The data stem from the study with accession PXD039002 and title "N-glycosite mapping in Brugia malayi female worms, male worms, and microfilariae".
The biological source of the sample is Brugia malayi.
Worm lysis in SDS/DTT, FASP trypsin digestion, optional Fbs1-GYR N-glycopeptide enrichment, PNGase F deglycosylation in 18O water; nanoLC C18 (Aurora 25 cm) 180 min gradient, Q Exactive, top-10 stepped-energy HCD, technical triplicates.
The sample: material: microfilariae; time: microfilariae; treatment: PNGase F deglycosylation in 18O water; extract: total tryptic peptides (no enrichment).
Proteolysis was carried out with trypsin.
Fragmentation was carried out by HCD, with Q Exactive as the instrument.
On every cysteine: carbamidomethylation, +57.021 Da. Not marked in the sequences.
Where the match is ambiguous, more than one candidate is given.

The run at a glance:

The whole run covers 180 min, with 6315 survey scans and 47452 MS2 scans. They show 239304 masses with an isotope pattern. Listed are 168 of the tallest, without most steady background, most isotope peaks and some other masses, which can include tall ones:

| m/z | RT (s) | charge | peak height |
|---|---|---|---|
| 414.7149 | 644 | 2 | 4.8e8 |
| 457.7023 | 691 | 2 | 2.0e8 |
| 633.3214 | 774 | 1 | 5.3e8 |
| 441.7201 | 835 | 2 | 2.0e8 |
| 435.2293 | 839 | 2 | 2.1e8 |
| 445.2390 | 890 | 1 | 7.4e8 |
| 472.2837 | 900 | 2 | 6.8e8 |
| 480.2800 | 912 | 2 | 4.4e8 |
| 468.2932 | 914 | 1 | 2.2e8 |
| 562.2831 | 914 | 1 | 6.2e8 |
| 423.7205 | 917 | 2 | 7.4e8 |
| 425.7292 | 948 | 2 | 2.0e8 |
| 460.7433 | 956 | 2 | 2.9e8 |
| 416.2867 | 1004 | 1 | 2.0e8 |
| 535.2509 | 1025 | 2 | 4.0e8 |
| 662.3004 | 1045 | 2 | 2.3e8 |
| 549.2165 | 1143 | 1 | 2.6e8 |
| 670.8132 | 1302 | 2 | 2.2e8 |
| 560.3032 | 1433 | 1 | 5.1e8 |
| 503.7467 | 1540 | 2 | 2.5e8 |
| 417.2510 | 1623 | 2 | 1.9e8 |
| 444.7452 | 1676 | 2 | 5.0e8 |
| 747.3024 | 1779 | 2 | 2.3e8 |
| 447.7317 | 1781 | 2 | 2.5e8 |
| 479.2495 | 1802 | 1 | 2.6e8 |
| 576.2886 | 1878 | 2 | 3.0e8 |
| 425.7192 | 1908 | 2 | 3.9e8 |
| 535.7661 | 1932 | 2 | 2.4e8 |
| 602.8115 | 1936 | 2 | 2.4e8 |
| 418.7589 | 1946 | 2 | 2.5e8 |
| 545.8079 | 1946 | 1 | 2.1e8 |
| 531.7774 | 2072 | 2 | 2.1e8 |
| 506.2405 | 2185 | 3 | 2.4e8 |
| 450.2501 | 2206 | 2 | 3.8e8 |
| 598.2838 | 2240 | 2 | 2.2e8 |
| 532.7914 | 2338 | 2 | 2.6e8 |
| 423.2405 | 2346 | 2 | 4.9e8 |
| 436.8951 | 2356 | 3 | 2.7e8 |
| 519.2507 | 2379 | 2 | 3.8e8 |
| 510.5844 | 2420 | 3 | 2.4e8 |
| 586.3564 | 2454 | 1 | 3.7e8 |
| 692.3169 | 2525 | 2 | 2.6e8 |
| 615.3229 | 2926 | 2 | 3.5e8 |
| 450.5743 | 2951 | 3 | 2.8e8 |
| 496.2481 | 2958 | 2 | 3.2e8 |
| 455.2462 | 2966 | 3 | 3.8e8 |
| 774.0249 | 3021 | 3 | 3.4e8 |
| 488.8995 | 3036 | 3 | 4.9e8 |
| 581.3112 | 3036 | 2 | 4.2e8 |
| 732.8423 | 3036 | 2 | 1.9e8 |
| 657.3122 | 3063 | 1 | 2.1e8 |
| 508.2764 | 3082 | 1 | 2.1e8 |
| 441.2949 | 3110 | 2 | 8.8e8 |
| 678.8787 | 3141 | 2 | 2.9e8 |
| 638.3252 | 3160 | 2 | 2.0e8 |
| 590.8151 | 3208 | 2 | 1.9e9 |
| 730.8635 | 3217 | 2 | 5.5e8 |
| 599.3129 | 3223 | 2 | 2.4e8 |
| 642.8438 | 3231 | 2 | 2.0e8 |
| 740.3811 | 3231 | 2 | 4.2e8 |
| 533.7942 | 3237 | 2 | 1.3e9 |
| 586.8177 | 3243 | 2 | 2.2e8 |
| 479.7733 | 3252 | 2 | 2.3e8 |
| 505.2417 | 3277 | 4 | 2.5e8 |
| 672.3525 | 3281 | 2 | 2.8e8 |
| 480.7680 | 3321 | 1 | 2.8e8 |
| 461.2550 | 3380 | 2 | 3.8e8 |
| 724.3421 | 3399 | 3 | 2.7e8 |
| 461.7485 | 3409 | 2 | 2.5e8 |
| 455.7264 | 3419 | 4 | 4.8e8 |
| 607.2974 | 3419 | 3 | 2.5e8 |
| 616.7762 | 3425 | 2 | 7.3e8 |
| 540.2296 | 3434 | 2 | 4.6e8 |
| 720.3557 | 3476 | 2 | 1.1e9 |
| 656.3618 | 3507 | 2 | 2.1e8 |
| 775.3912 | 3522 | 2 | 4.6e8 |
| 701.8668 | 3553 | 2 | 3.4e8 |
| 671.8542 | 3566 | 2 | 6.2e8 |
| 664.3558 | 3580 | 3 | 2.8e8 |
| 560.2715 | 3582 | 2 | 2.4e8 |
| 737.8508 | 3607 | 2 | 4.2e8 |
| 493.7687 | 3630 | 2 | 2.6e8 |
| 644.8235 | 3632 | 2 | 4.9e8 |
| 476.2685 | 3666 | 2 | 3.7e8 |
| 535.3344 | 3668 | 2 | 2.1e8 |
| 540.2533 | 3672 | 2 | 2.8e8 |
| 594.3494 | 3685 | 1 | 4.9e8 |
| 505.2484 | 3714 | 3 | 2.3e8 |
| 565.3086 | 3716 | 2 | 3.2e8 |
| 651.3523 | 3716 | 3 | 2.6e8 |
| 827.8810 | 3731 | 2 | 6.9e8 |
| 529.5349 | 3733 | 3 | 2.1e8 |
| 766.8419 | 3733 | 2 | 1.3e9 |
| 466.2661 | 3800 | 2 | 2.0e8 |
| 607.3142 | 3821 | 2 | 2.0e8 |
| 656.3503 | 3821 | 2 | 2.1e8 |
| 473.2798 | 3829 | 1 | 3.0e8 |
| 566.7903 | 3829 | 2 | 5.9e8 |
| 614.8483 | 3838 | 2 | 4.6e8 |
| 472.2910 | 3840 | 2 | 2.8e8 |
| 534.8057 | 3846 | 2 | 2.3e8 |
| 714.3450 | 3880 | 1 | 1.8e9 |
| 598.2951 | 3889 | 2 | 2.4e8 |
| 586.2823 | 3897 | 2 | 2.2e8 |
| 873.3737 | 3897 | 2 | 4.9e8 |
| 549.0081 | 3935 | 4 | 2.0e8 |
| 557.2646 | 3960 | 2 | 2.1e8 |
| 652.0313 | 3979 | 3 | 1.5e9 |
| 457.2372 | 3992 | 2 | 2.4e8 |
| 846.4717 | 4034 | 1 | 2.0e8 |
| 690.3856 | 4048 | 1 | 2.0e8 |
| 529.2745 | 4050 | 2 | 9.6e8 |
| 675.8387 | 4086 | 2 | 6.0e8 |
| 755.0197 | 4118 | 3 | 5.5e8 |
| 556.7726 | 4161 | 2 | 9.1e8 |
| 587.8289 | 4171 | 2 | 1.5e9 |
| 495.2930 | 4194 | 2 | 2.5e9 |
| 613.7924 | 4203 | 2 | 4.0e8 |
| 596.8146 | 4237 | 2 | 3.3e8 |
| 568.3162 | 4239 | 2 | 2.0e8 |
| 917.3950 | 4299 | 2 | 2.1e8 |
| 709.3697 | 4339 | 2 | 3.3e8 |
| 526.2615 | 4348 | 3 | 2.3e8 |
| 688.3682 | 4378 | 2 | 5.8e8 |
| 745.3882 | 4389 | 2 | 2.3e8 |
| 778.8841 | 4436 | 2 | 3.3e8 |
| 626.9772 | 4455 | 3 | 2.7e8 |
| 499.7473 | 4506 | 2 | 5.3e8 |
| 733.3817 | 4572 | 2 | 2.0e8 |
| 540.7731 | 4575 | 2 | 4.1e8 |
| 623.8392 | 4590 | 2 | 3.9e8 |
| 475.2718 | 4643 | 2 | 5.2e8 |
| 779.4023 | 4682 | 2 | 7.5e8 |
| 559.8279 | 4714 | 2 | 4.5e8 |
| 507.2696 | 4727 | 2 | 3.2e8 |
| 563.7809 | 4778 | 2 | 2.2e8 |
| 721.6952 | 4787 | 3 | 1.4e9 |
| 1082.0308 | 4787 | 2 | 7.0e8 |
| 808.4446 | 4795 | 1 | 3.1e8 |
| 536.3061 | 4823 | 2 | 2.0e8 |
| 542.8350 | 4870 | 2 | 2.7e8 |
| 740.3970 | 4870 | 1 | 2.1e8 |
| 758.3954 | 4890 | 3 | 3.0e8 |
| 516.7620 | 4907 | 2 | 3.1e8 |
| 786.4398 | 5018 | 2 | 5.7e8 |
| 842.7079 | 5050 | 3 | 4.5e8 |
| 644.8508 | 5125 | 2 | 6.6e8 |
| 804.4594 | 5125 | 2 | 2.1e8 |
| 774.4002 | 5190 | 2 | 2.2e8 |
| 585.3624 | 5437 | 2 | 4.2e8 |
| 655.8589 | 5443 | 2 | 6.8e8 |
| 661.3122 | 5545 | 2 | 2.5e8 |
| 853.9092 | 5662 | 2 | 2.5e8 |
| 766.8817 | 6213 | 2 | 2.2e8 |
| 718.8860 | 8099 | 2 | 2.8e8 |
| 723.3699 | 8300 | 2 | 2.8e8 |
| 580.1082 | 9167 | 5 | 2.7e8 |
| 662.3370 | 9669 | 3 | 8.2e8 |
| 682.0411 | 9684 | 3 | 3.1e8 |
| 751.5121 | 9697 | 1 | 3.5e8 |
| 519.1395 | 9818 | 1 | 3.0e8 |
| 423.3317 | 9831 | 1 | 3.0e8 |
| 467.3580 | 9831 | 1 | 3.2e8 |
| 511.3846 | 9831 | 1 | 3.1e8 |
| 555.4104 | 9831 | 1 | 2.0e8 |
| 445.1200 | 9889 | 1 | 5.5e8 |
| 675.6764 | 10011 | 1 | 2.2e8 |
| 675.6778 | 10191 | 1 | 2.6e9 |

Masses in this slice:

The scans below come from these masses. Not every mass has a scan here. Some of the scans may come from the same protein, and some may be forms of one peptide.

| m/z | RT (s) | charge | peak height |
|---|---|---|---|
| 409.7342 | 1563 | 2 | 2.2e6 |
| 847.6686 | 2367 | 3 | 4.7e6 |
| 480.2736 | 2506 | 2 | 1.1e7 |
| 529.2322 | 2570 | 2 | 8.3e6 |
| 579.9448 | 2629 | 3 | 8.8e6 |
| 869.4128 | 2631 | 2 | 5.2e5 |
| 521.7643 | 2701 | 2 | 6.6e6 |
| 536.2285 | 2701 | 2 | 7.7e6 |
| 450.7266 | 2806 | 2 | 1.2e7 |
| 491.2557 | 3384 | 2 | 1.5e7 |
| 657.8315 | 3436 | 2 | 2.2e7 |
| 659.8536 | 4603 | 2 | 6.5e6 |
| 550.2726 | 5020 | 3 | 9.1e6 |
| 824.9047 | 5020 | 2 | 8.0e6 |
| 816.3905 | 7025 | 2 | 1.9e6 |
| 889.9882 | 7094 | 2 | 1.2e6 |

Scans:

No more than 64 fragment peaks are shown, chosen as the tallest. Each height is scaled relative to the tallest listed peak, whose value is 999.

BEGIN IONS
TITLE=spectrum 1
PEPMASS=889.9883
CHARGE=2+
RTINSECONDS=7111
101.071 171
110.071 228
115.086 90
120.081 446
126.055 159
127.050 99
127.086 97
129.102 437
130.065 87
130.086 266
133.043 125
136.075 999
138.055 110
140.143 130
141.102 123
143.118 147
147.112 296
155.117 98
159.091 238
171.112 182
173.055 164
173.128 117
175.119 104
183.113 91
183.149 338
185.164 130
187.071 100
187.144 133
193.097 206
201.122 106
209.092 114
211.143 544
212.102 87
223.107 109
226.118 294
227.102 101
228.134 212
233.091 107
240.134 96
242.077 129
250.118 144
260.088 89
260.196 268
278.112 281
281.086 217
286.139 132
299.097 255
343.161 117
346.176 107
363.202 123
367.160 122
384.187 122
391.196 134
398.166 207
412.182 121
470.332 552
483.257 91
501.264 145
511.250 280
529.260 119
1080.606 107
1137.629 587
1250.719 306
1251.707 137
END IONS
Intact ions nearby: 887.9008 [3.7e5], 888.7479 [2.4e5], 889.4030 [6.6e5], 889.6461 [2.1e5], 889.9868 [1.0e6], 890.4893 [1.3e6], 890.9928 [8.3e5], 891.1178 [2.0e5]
Possible peptides:
#1 IGDGSVIGGYLNYPLIK (prob. 0.99)
From: Fibronectin type III domain containing protein (Bm4801, A0A4E9F3V9)
Interpreted peaks: 147.112 is y1; 260.196 is y2; 470.332 is y4; 1080.606 is y9; 1137.629 is y10; 1250.719 is y11; 171.112 is b2; 286.139 is b3; 343.161 is b4; 529.260 is b6; 129.102 is y1-H2O; 130.086 is y1-NH3; 412.182 is b5-H2O; 511.250 is b6-H2O; 143.118 is a2; 501.264 is a6; 228.134 is int(IGG); 242.077 is int(DGS-H2O); 260.088 is int(DGS); 278.112 is int(GGY); 391.196 is int(YLN); 136.075 is immonium Y

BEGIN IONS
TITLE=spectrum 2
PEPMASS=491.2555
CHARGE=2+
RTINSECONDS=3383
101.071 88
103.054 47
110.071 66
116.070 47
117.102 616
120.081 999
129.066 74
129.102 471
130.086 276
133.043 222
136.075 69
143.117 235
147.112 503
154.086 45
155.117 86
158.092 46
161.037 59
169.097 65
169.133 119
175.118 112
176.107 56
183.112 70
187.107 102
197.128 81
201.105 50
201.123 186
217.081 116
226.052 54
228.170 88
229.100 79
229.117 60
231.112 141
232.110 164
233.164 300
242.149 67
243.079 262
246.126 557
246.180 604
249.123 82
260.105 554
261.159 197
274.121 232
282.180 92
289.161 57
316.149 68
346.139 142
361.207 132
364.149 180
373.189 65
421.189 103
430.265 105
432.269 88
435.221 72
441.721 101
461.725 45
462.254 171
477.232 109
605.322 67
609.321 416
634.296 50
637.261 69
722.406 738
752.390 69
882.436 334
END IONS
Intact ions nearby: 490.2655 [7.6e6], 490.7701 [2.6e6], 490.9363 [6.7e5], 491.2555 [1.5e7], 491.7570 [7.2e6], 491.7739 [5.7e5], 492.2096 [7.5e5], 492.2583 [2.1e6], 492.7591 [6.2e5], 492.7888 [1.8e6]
Possible peptides:
#1 VCLFTDVK (prob. 0.99)
From: 1810034M08Rik protein, putative (Bm6162, A0A0H5S2X3)
Interpreted peaks: 147.112 is y1; 246.180 is y2; 361.207 is y3; 462.254 is y4; 609.321 is y5; 722.406 is y6; 882.436 is y7; 441.721 is y7^2; 260.105 is b2; 373.189 is b3; 129.102 is y1-H2O; 130.086 is y1-NH3; 228.170 is y2-H2O; 232.110 is a2; 217.081 is int(TD); 231.112 is int(FT-H2O); 233.164 is int(LF-CO); 246.126 is int(CL-CO); 249.123 is int(FT); 261.159 is int(LF); 274.121 is int(CL); 316.149 is int(TDV); 346.139 is int(FTD-H2O); 364.149 is int(FTD); 421.189 is int(CLF); 477.232 is int(LFTD); 120.081 is immonium F; 133.043 is immonium C(cam)

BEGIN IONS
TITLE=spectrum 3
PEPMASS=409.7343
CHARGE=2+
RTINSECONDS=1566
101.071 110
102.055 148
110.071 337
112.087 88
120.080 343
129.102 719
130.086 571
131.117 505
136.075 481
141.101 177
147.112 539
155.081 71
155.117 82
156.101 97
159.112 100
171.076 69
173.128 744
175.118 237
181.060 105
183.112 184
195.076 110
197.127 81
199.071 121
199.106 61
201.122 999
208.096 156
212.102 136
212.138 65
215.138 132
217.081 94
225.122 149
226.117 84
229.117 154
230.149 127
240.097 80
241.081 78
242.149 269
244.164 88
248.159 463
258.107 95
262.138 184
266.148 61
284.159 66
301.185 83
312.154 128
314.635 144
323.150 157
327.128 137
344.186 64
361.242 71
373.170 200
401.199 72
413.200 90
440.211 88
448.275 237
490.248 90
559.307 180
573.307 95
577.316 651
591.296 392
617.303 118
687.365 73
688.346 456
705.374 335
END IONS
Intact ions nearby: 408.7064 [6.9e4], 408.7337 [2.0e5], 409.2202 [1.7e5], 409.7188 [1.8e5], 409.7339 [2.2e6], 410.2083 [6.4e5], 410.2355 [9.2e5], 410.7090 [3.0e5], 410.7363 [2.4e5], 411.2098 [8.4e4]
Possible peptides:
#1 LQESLTK (prob. 0.98)
From: Fibronectin type III domain containing protein (Bm4801, A0A4E9F3V9)
Interpreted peaks: 147.112 is y1; 248.159 is y2; 361.242 is y3; 448.275 is y4; 577.316 is y5; 705.374 is y6; 242.149 is b2; 129.102 is y1-H2O; 130.086 is y1-NH3; 230.149 is y2-H2O; 559.307 is y5-H2O; 687.365 is y6-H2O; 688.346 is y6-NH3; 344.186 is y6-H2O^2; 225.122 is b2-NH3; 440.211 is b4-H2O; 101.071 is immonium Q; 102.055 is immonium E

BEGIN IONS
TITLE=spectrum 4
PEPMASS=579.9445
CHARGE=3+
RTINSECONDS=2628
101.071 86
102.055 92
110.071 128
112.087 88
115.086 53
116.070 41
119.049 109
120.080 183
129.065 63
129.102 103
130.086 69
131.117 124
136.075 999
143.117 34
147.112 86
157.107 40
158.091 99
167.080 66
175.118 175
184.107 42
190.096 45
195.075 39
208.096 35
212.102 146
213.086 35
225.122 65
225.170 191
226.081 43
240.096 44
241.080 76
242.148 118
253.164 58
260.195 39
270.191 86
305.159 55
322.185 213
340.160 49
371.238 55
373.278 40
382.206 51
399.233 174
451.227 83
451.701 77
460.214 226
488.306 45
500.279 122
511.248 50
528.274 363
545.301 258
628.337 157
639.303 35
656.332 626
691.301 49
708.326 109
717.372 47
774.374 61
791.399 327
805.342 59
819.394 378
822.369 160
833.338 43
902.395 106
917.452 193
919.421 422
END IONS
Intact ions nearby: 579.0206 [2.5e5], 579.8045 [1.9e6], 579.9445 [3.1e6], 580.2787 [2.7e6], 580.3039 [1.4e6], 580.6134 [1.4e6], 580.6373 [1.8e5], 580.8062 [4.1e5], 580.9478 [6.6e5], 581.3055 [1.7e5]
Possible peptides:
#1 RLEEQYPNQEEFR (prob. 0.99)
From: Fibronectin type III domain containing protein (Bm4801, A0A4E9F3V9)
Interpreted peaks: 175.118 is y1; 322.185 is y2; 451.227 is y3; 708.326 is y5; 822.369 is y6; 919.421 is y7; 460.214 is y7^2; 270.191 is b2; 399.233 is b3; 528.274 is b4; 656.332 is b5; 819.394 is b6; 157.107 is y1-H2O; 158.091 is y1-NH3; 305.159 is y2-NH3; 691.301 is y5-NH3; 805.342 is y6-NH3; 902.395 is y7-NH3; 451.701 is y7-NH3^2; 253.164 is b2-NH3; 382.206 is b3-NH3; 511.248 is b4-NH3; 639.303 is b5-NH3; 371.238 is a3; 500.279 is a4; 628.337 is a5; 791.399 is a6; 184.107 is int(PN-CO); 212.102 is int(PN); 340.160 is int(PNQ); 101.071 is immonium Q; 102.055 is immonium E; 112.087 is immonium R-NH3; 120.080 is immonium F; 136.075 is immonium Y

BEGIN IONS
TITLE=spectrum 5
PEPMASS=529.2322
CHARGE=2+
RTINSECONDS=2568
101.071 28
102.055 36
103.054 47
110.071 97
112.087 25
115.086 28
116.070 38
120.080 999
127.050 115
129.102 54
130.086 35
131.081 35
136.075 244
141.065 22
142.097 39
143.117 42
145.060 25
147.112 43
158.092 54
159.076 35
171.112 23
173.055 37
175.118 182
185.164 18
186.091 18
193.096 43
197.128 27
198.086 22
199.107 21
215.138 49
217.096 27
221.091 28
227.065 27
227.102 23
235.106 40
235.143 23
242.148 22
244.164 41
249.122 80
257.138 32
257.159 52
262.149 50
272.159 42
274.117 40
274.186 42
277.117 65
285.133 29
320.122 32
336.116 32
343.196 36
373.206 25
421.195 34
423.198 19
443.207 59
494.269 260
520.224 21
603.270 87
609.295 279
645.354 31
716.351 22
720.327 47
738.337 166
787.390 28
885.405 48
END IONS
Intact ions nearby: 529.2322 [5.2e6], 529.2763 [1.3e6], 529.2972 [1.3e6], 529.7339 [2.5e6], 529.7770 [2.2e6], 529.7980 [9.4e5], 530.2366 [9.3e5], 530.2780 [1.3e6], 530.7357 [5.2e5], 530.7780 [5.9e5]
Possible peptides:
#1 GDFEDGYVR (prob. 0.99)
From: Fibronectin type III domain containing protein (Bm4801, A0A4E9F3V9)
Interpreted peaks: 175.118 is y1; 274.186 is y2; 494.269 is y4; 609.295 is y5; 738.337 is y6; 885.405 is y7; 443.207 is y7^2; 173.055 is b2; 320.122 is b3; 158.092 is y1-NH3; 257.159 is y2-NH3; 720.327 is y6-H2O; 145.060 is a2; 520.224 is p-H2O^2; 193.096 is int(GY-CO); 221.091 is int(GY); 249.122 is int(FE-CO); 277.117 is int(FE); 336.116 is int(DGY); 102.055 is immonium E; 112.087 is immonium R-NH3; 120.080 is immonium F; 136.075 is immonium Y

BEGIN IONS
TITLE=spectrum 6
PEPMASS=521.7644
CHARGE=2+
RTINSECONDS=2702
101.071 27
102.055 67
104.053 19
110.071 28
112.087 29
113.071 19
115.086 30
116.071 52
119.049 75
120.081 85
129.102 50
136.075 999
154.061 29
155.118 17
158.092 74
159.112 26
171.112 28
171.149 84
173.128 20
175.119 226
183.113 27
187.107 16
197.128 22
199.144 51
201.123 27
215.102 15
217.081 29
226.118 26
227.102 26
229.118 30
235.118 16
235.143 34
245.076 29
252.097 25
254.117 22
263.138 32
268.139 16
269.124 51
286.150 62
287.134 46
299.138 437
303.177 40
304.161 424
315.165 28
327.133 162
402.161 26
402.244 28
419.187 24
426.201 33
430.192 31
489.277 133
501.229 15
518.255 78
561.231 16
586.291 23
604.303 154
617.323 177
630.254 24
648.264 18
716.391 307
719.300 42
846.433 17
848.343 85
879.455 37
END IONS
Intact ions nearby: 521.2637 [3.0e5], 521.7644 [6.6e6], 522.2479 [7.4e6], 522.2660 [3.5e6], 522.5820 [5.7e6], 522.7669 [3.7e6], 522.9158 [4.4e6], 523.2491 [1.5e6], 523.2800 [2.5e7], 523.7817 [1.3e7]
Possible peptides:
#1 YYVVVDER (prob. 0.99)
From: Fibronectin type III domain containing protein (Bm4801, A0A4E9F3V9)
Interpreted peaks: 175.119 is y1; 304.161 is y2; 419.187 is y3; 518.255 is y4; 617.323 is y5; 716.391 is y6; 879.455 is y7; 327.133 is b2; 426.201 is b3; 158.092 is y1-NH3; 286.150 is y2-H2O; 287.134 is y2-NH3; 402.161 is y3-NH3; 501.229 is y4-NH3; 299.138 is a2; 171.149 is int(VV-CO); 187.107 is int(VD-CO); 199.144 is int(VV); 215.102 is int(VD); 217.081 is int(DE-CO); 235.143 is int(YV-CO); 245.076 is int(DE); 263.138 is int(YV); 102.055 is immonium E; 112.087 is immonium R-NH3; 136.075 is immonium Y
Probable second peptide in the scan: KADDMSAELDSVQR, charge 3, m/z 522.25; its peaks: 303.177 is y2; 315.165 is b3; 402.244 is y3; 430.192 is b4; 489.277 is y4; 561.231 is b5; 604.303 is y5; 648.264 is b6; 719.300 is b7; 846.433 is y7; 848.343 is b8

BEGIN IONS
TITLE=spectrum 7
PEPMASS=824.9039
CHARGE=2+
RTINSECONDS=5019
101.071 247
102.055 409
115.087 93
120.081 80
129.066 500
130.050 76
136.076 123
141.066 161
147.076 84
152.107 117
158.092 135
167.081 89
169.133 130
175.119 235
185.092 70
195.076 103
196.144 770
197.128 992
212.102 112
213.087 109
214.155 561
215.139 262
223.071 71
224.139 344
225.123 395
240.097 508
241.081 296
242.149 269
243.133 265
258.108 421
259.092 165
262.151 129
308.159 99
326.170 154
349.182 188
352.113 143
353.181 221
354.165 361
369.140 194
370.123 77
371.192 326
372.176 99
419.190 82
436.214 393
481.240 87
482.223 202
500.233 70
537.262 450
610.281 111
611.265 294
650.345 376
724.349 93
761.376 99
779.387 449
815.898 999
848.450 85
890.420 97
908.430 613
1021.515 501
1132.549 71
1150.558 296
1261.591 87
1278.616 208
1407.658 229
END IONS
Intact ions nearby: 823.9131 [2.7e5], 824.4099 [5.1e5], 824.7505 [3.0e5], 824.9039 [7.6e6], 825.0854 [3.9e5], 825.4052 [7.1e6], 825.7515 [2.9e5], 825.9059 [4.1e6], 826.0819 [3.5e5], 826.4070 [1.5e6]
Possible peptides:
#1 QLEQELEELTSSSR (prob. 0.99)
From: Fibronectin type III domain containing protein (Bm4801, A0A4E9F3V9)
Interpreted peaks: 175.119 is y1; 262.151 is y2; 349.182 is y3; 436.214 is y4; 537.262 is y5; 650.345 is y6; 779.387 is y7; 908.430 is y8; 1021.515 is y9; 1150.558 is y10; 1278.616 is y11; 1407.658 is y12; 242.149 is b2; 371.192 is b3; 158.092 is y1-NH3; 419.190 is y4-NH3; 761.376 is y7-H2O; 890.420 is y8-H2O; 1132.549 is y10-H2O; 1261.591 is y11-NH3; 224.139 is b2-H2O; 225.123 is b2-NH3; 353.181 is b3-H2O; 354.165 is b3-NH3; 481.240 is b4-H2O; 482.223 is b4-NH3; 610.281 is b5-H2O; 611.265 is b5-NH3; 724.349 is b6-NH3; 101.071 is a1; 214.155 is a2; 815.898 is p-H2O^2; 197.128 is int(LT-H2O); 215.139 is int(LT); 240.097 is int(EQ-H2O); 241.081 is int(EE-H2O); 243.133 is int(LE); 258.108 is int(EQ); 259.092 is int(EE); 372.176 is int(ELE); 500.233 is int(LEQE); 102.055 is immonium E

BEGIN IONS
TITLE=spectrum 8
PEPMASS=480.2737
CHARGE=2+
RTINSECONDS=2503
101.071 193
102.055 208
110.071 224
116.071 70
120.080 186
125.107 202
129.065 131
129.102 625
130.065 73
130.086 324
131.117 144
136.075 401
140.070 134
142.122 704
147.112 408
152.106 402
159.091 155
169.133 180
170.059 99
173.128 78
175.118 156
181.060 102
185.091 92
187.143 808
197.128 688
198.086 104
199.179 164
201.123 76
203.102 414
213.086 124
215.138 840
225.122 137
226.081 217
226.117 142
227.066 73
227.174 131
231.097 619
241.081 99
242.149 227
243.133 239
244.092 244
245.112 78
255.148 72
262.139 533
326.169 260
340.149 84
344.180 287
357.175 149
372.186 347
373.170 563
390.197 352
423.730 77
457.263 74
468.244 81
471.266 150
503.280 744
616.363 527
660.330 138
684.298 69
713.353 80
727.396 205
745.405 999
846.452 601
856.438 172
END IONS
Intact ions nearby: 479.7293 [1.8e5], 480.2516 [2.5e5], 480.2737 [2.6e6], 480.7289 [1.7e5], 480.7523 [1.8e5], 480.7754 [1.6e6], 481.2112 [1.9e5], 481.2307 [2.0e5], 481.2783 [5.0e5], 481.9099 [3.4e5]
Possible peptides:
#1 LTEILQDK (prob. 0.99)
From: Fibronectin type III domain containing protein (Bm4801, A0A4E9F3V9)
Interpreted peaks: 147.112 is y1; 262.139 is y2; 390.197 is y3; 503.280 is y4; 616.363 is y5; 745.405 is y6; 846.452 is y7; 423.730 is y7^2; 215.138 is b2; 344.180 is b3; 457.263 is b4; 129.102 is y1-H2O; 130.086 is y1-NH3; 245.112 is y2-NH3; 372.186 is y3-H2O; 373.170 is y3-NH3; 727.396 is y6-H2O; 197.128 is b2-H2O; 326.169 is b3-H2O; 187.143 is a2; 471.266 is p-H2O^2; 199.179 is int(IL-CO); 203.102 is int(TE-CO); 213.086 is int(TE-H2O); 225.122 is int(EI-H2O); 227.174 is int(IL); 231.097 is int(TE); 242.149 is int(LQ); 243.133 is int(EI); 244.092 is int(QD); 357.175 is int(LQD); 101.071 is immonium Q; 102.055 is immonium E

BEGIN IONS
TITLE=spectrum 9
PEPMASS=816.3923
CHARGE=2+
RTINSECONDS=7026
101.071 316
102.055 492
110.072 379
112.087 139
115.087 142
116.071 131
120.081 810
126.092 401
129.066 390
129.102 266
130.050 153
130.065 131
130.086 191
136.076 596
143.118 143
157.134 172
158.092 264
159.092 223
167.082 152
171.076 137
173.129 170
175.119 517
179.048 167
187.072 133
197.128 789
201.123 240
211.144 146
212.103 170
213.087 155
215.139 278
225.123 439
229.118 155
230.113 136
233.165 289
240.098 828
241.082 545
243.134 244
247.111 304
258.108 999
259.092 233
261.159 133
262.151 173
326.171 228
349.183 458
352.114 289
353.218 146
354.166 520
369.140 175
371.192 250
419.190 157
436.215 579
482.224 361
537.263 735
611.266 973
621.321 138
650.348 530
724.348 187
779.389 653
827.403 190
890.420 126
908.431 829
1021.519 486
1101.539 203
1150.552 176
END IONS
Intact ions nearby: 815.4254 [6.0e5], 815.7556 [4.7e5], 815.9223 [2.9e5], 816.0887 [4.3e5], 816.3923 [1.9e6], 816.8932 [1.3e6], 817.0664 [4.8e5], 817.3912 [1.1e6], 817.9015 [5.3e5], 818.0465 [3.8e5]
Relative to scan 7, this peptide measures about 17.02 Da lighter. The peaks in common include scan 7's y3, y4, y5, y6, y7, y8, y9 and y10. Moved by the same mass: scan 7's b2 to 225.123, b3 to 354.166.
Possible peptides:
#1 (pyro)-QLEQELEELTSSSR (prob. 0.99)
From: Fibronectin type III domain containing protein (Bm4801, A0A4E9F3V9)
Interpreted peaks: 175.119 is y1; 262.151 is y2; 349.183 is y3; 436.215 is y4; 537.263 is y5; 650.348 is y6; 779.389 is y7; 908.431 is y8; 1021.519 is y9; 1150.552 is y10; 225.123 is b2; 354.166 is b3; 482.224 is b4; 611.266 is b5; 724.348 is b6; 158.092 is y1-NH3; 419.190 is y4-NH3; 890.420 is y8-H2O; 197.128 is a2; 326.171 is a3; 215.139 is int(LT); 230.113 is int(EQ-CO); 240.098 is int(EQ-H2O); 241.082 is int(EE-H2O); 243.134 is int(LE); 258.108 is int(EQ); 259.092 is int(EE); 371.192 is int(LEQ); 101.071 is immonium Q; 102.055 is immonium E; 112.087 is immonium R-NH3

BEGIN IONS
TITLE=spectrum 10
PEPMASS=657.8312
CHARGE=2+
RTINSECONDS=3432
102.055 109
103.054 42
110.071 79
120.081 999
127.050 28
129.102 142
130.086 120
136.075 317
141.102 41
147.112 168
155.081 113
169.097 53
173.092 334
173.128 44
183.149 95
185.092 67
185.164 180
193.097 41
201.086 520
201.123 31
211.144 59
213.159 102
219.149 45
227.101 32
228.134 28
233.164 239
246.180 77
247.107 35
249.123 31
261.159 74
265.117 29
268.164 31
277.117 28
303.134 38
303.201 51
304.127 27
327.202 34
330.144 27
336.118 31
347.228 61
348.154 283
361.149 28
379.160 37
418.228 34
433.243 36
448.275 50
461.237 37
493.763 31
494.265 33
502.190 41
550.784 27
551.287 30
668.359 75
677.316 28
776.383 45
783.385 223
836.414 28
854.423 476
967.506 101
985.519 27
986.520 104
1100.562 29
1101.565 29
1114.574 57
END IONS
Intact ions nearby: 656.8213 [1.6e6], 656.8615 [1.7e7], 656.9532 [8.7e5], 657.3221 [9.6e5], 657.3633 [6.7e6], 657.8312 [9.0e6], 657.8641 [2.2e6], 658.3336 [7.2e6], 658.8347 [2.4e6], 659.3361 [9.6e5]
Possible peptides:
#1 AEFIADGYTTVK (prob. 0.99)
From: Activin types I and II receptor domain-containing protein (Bm3016, A0A0J9YAZ0)
Interpreted peaks: 147.112 is y1; 246.180 is y2; 347.228 is y3; 448.275 is y4; 668.359 is y6; 783.385 is y7; 854.423 is y8; 967.506 is y9; 1114.574 is y10; 201.086 is b2; 348.154 is b3; 461.237 is b4; 129.102 is y1-H2O; 130.086 is y1-NH3; 836.414 is y8-H2O; 330.144 is b3-H2O; 173.092 is a2; 433.243 is a4; 173.128 is int(TV-CO); 201.123 is int(TV); 233.164 is int(FI-CO); 247.107 is int(YT-H2O); 249.123 is int(EF-CO); 261.159 is int(FI); 265.117 is int(YT); 277.117 is int(EF); 336.118 is int(DGY); 102.055 is immonium E; 120.081 is immonium F; 136.075 is immonium Y
Probable second peptide in the scan: VLNPIVEEDGVK, charge 2, m/z 656.36; its peaks: 213.159 is b2; 303.201 is y3; 327.202 is b3; 418.228 is y4; 985.519 is y9

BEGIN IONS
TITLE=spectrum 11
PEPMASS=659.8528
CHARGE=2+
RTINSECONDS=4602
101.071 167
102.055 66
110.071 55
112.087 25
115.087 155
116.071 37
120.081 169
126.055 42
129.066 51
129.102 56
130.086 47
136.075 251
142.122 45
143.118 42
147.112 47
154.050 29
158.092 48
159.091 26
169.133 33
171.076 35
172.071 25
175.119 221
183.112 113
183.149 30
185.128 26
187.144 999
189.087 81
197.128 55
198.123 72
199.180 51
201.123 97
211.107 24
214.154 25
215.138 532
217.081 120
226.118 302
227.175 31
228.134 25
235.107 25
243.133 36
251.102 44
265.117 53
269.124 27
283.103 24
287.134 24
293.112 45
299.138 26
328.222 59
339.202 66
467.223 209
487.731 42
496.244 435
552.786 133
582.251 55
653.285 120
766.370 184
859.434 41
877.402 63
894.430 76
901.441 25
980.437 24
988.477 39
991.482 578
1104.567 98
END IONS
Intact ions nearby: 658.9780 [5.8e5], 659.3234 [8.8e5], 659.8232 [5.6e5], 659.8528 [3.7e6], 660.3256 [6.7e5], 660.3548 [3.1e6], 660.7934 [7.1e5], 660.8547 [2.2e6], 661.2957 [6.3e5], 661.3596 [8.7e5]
Possible peptides:
#1 TILPQLADYER (prob. 0.99)
From: 1810034M08Rik protein, putative (Bm6162, A0A0H5S2X3)
Interpreted peaks: 175.119 is y1; 467.223 is y3; 582.251 is y4; 653.285 is y5; 766.370 is y6; 894.430 is y7; 991.482 is y8; 496.244 is y8^2; 1104.567 is y9; 552.786 is y9^2; 215.138 is b2; 328.222 is b3; 158.092 is y1-NH3; 287.134 is y2-NH3; 877.402 is y7-NH3; 487.731 is y8-NH3^2; 197.128 is b2-H2O; 187.144 is a2; 185.128 is int(LA); 198.123 is int(PQ-CO); 199.180 is int(IL-CO); 226.118 is int(PQ); 227.175 is int(IL); 265.117 is int(YE-CO); 293.112 is int(YE); 339.202 is int(LPQ); 101.071 is immonium Q; 102.055 is immonium E; 112.087 is immonium R-NH3; 136.075 is immonium Y

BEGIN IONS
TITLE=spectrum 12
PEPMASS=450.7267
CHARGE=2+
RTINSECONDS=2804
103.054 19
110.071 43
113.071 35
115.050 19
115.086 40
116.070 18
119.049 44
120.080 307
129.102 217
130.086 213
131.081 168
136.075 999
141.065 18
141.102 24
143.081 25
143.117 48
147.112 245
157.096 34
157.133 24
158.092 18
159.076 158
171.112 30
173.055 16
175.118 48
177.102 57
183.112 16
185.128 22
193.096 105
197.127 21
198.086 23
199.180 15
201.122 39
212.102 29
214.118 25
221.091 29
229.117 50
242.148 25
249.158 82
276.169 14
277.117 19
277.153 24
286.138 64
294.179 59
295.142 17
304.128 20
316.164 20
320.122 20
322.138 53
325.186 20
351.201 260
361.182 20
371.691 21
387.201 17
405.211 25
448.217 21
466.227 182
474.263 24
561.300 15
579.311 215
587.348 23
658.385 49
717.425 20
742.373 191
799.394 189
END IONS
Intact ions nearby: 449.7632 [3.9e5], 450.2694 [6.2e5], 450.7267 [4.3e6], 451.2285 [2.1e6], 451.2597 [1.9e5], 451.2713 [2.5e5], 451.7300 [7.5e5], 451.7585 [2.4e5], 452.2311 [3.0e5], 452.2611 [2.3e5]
Possible peptides:
#1 TGYIDGFK (prob. 0.99)
From: Fibronectin type III domain containing protein (Bm4801, A0A4E9F3V9)
Interpreted peaks: 147.112 is y1; 294.179 is y2; 351.201 is y3; 466.227 is y4; 579.311 is y5; 742.373 is y6; 371.691 is y6^2; 799.394 is y7; 159.076 is b2; 322.138 is b3; 129.102 is y1-H2O; 130.086 is y1-NH3; 276.169 is y2-H2O; 277.153 is y2-NH3; 448.217 is y4-H2O; 561.300 is y5-H2O; 141.065 is b2-H2O; 304.128 is b3-H2O; 131.081 is a2; 173.055 is int(DG); 193.096 is int(GY-CO); 201.122 is int(ID-CO); 221.091 is int(GY); 229.117 is int(ID); 286.138 is int(IDG); 320.122 is int(DGF); 120.080 is immonium F; 136.075 is immonium Y

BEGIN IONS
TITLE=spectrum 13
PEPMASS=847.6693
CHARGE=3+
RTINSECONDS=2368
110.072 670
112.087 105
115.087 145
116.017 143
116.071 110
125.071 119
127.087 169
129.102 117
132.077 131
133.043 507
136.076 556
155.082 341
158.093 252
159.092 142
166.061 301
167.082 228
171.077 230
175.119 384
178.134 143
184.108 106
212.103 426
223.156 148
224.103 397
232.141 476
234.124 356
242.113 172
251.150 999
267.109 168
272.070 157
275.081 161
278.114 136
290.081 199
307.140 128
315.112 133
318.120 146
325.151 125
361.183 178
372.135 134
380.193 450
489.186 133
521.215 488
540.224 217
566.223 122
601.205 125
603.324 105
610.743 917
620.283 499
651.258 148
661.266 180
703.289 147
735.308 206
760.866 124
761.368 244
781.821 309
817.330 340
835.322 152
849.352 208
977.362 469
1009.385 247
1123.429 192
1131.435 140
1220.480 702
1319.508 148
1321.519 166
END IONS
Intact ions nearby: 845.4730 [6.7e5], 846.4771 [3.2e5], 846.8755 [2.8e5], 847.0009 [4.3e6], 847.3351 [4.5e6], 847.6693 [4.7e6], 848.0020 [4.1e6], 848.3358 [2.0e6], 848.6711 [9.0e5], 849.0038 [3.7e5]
Possible peptides:
#1 LHECYNCPGSTPNCNDVCEGR with an M+2 precursor (prob. 0.99)
From: Activin types I and II receptor domain-containing protein (Bm3016, A0A0J9YAZ0)
Interpreted peaks: 175.119 is y1; 232.141 is y2; 361.183 is y3; 521.215 is y4; 620.283 is y5; 735.308 is y6; 849.352 is y7; 1009.385 is y8; 1123.429 is y9; 1220.480 is y10; 610.743 is y10^2; 1321.519 is y11; 661.266 is y11^2; 781.821 is y14^2; 251.150 is b2; 380.193 is b3; 540.224 is b4; 703.289 is b5; 817.330 is b6; 977.362 is b7; 489.186 is b7^2; 1131.435 is b9; 566.223 is b9^2; 1319.508 is b11; 158.093 is y1-NH3; 651.258 is b11-H2O^2; 223.156 is a2; 127.087 is int(PG-CO); 155.082 is int(PG); 184.108 is int(PN-CO); 212.103 is int(PN); 224.103 is int(PGS-H2O); 242.113 is int(PGS); 267.109 is int(HE); 272.070 is int(EC-H2O); 275.081 is int(NC); 278.114 is int(YN); 290.081 is int(EC); 315.112 is int(CPG); 372.135 is int(NCP); 601.205 is int(PNCND); 110.072 is immonium H; 112.087 is immonium R-NH3; 133.043 is immonium C(cam); 136.076 is immonium Y

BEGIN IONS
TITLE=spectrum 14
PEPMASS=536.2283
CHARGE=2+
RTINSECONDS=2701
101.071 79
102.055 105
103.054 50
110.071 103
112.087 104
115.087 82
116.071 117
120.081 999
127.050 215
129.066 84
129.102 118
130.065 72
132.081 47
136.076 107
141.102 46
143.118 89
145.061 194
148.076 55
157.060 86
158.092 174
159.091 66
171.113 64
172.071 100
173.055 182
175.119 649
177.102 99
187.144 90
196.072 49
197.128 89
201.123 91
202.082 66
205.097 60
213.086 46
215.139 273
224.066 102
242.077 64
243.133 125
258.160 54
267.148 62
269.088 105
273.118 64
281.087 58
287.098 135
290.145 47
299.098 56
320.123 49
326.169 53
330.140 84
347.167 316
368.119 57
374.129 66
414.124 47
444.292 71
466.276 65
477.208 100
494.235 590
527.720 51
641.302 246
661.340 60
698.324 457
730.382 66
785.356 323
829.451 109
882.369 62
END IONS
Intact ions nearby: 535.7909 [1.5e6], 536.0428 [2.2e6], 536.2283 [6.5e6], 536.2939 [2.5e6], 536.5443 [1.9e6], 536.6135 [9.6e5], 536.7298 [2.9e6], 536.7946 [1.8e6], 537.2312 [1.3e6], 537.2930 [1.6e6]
Possible peptides:
#1 DGNSGFFGDR (prob. 0.99)
From: Fibronectin type III domain containing protein (Bm4801, A0A4E9F3V9)
Interpreted peaks: 175.119 is y1; 290.145 is y2; 347.167 is y3; 494.235 is y4; 641.302 is y5; 698.324 is y6; 785.356 is y7; 173.055 is b2; 287.098 is b3; 374.129 is b4; 158.092 is y1-NH3; 273.118 is y2-NH3; 330.140 is y3-NH3; 477.208 is y4-NH3; 882.369 is y8-NH3; 269.088 is b3-H2O; 414.124 is b5-NH3; 145.061 is a2; 172.071 is int(GN); 177.102 is int(GF-CO); 202.082 is int(NS); 205.097 is int(GF); 320.123 is int(FGD); 112.087 is immonium R-NH3; 120.081 is immonium F

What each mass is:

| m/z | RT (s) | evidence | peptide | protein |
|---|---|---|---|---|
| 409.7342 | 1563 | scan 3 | LQESLTK | Fibronectin type III domain containing protein (A0A4E9F3V9) |
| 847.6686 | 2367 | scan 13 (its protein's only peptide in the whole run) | LHECYNCPGSTPNCNDVCEGR with an M+2 precursor | Activin types I and II receptor domain-containing protein (A0A0J9YAZ0) (rests on one peptide) |
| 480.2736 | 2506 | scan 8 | LTEILQDK | Fibronectin type III domain containing protein (A0A4E9F3V9) |
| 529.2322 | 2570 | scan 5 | GDFEDGYVR | Fibronectin type III domain containing protein (A0A4E9F3V9) |
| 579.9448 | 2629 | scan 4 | RLEEQYPNQEEFR | Fibronectin type III domain containing protein (A0A4E9F3V9) |
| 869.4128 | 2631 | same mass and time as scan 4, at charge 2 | RLEEQYPNQEEFR | Fibronectin type III domain containing protein (A0A4E9F3V9) |
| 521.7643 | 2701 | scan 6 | YYVVVDER | Fibronectin type III domain containing protein (A0A4E9F3V9) |
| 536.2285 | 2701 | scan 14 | DGNSGFFGDR | Fibronectin type III domain containing protein (A0A4E9F3V9) |
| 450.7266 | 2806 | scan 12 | TGYIDGFK | Fibronectin type III domain containing protein (A0A4E9F3V9) |
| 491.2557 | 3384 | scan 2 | VCLFTDVK | 1810034M08Rik protein, putative (A0A0H5S2X3) |
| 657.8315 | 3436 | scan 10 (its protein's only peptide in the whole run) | AEFIADGYTTVK | Activin types I and II receptor domain-containing protein (A0A0J9YAZ0) (rests on one peptide) |
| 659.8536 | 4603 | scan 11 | TILPQLADYER | 1810034M08Rik protein, putative (A0A0H5S2X3) |
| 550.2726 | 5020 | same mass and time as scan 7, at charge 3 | QLEQELEELTSSSR | Fibronectin type III domain containing protein (A0A4E9F3V9) |
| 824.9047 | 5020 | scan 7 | QLEQELEELTSSSR | Fibronectin type III domain containing protein (A0A4E9F3V9) |
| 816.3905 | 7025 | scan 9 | (pyro)-QLEQELEELTSSSR | Fibronectin type III domain containing protein (A0A4E9F3V9) |
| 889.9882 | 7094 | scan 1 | IGDGSVIGGYLNYPLIK | Fibronectin type III domain containing protein (A0A4E9F3V9) |

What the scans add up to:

- Scans 1, 3, 4, 5, 6, 7, 8, 9, 12 and 14: 9 peptides of Fibronectin type III domain containing protein (Bm4801, A0A4E9F3V9). These scans cover residues 3799-3806, 3849-3865, 3984-3992, 4063-4072, 4080-4100, 4119-4133 and 4169-4182 of its 4470 residues.
- Scans 2 and 11: 2 peptides of 1810034M08Rik protein, putative (Bm6162, A0A0H5S2X3). These scans cover residues 38-45 and 154-164 of its 195 residues.
- Scans 10 and 13: 2 peptides of Activin types I and II receptor domain-containing protein (Bm3016, A0A0J9YAZ0). These scans cover residues 25-45 and 50-61 of its 128 residues.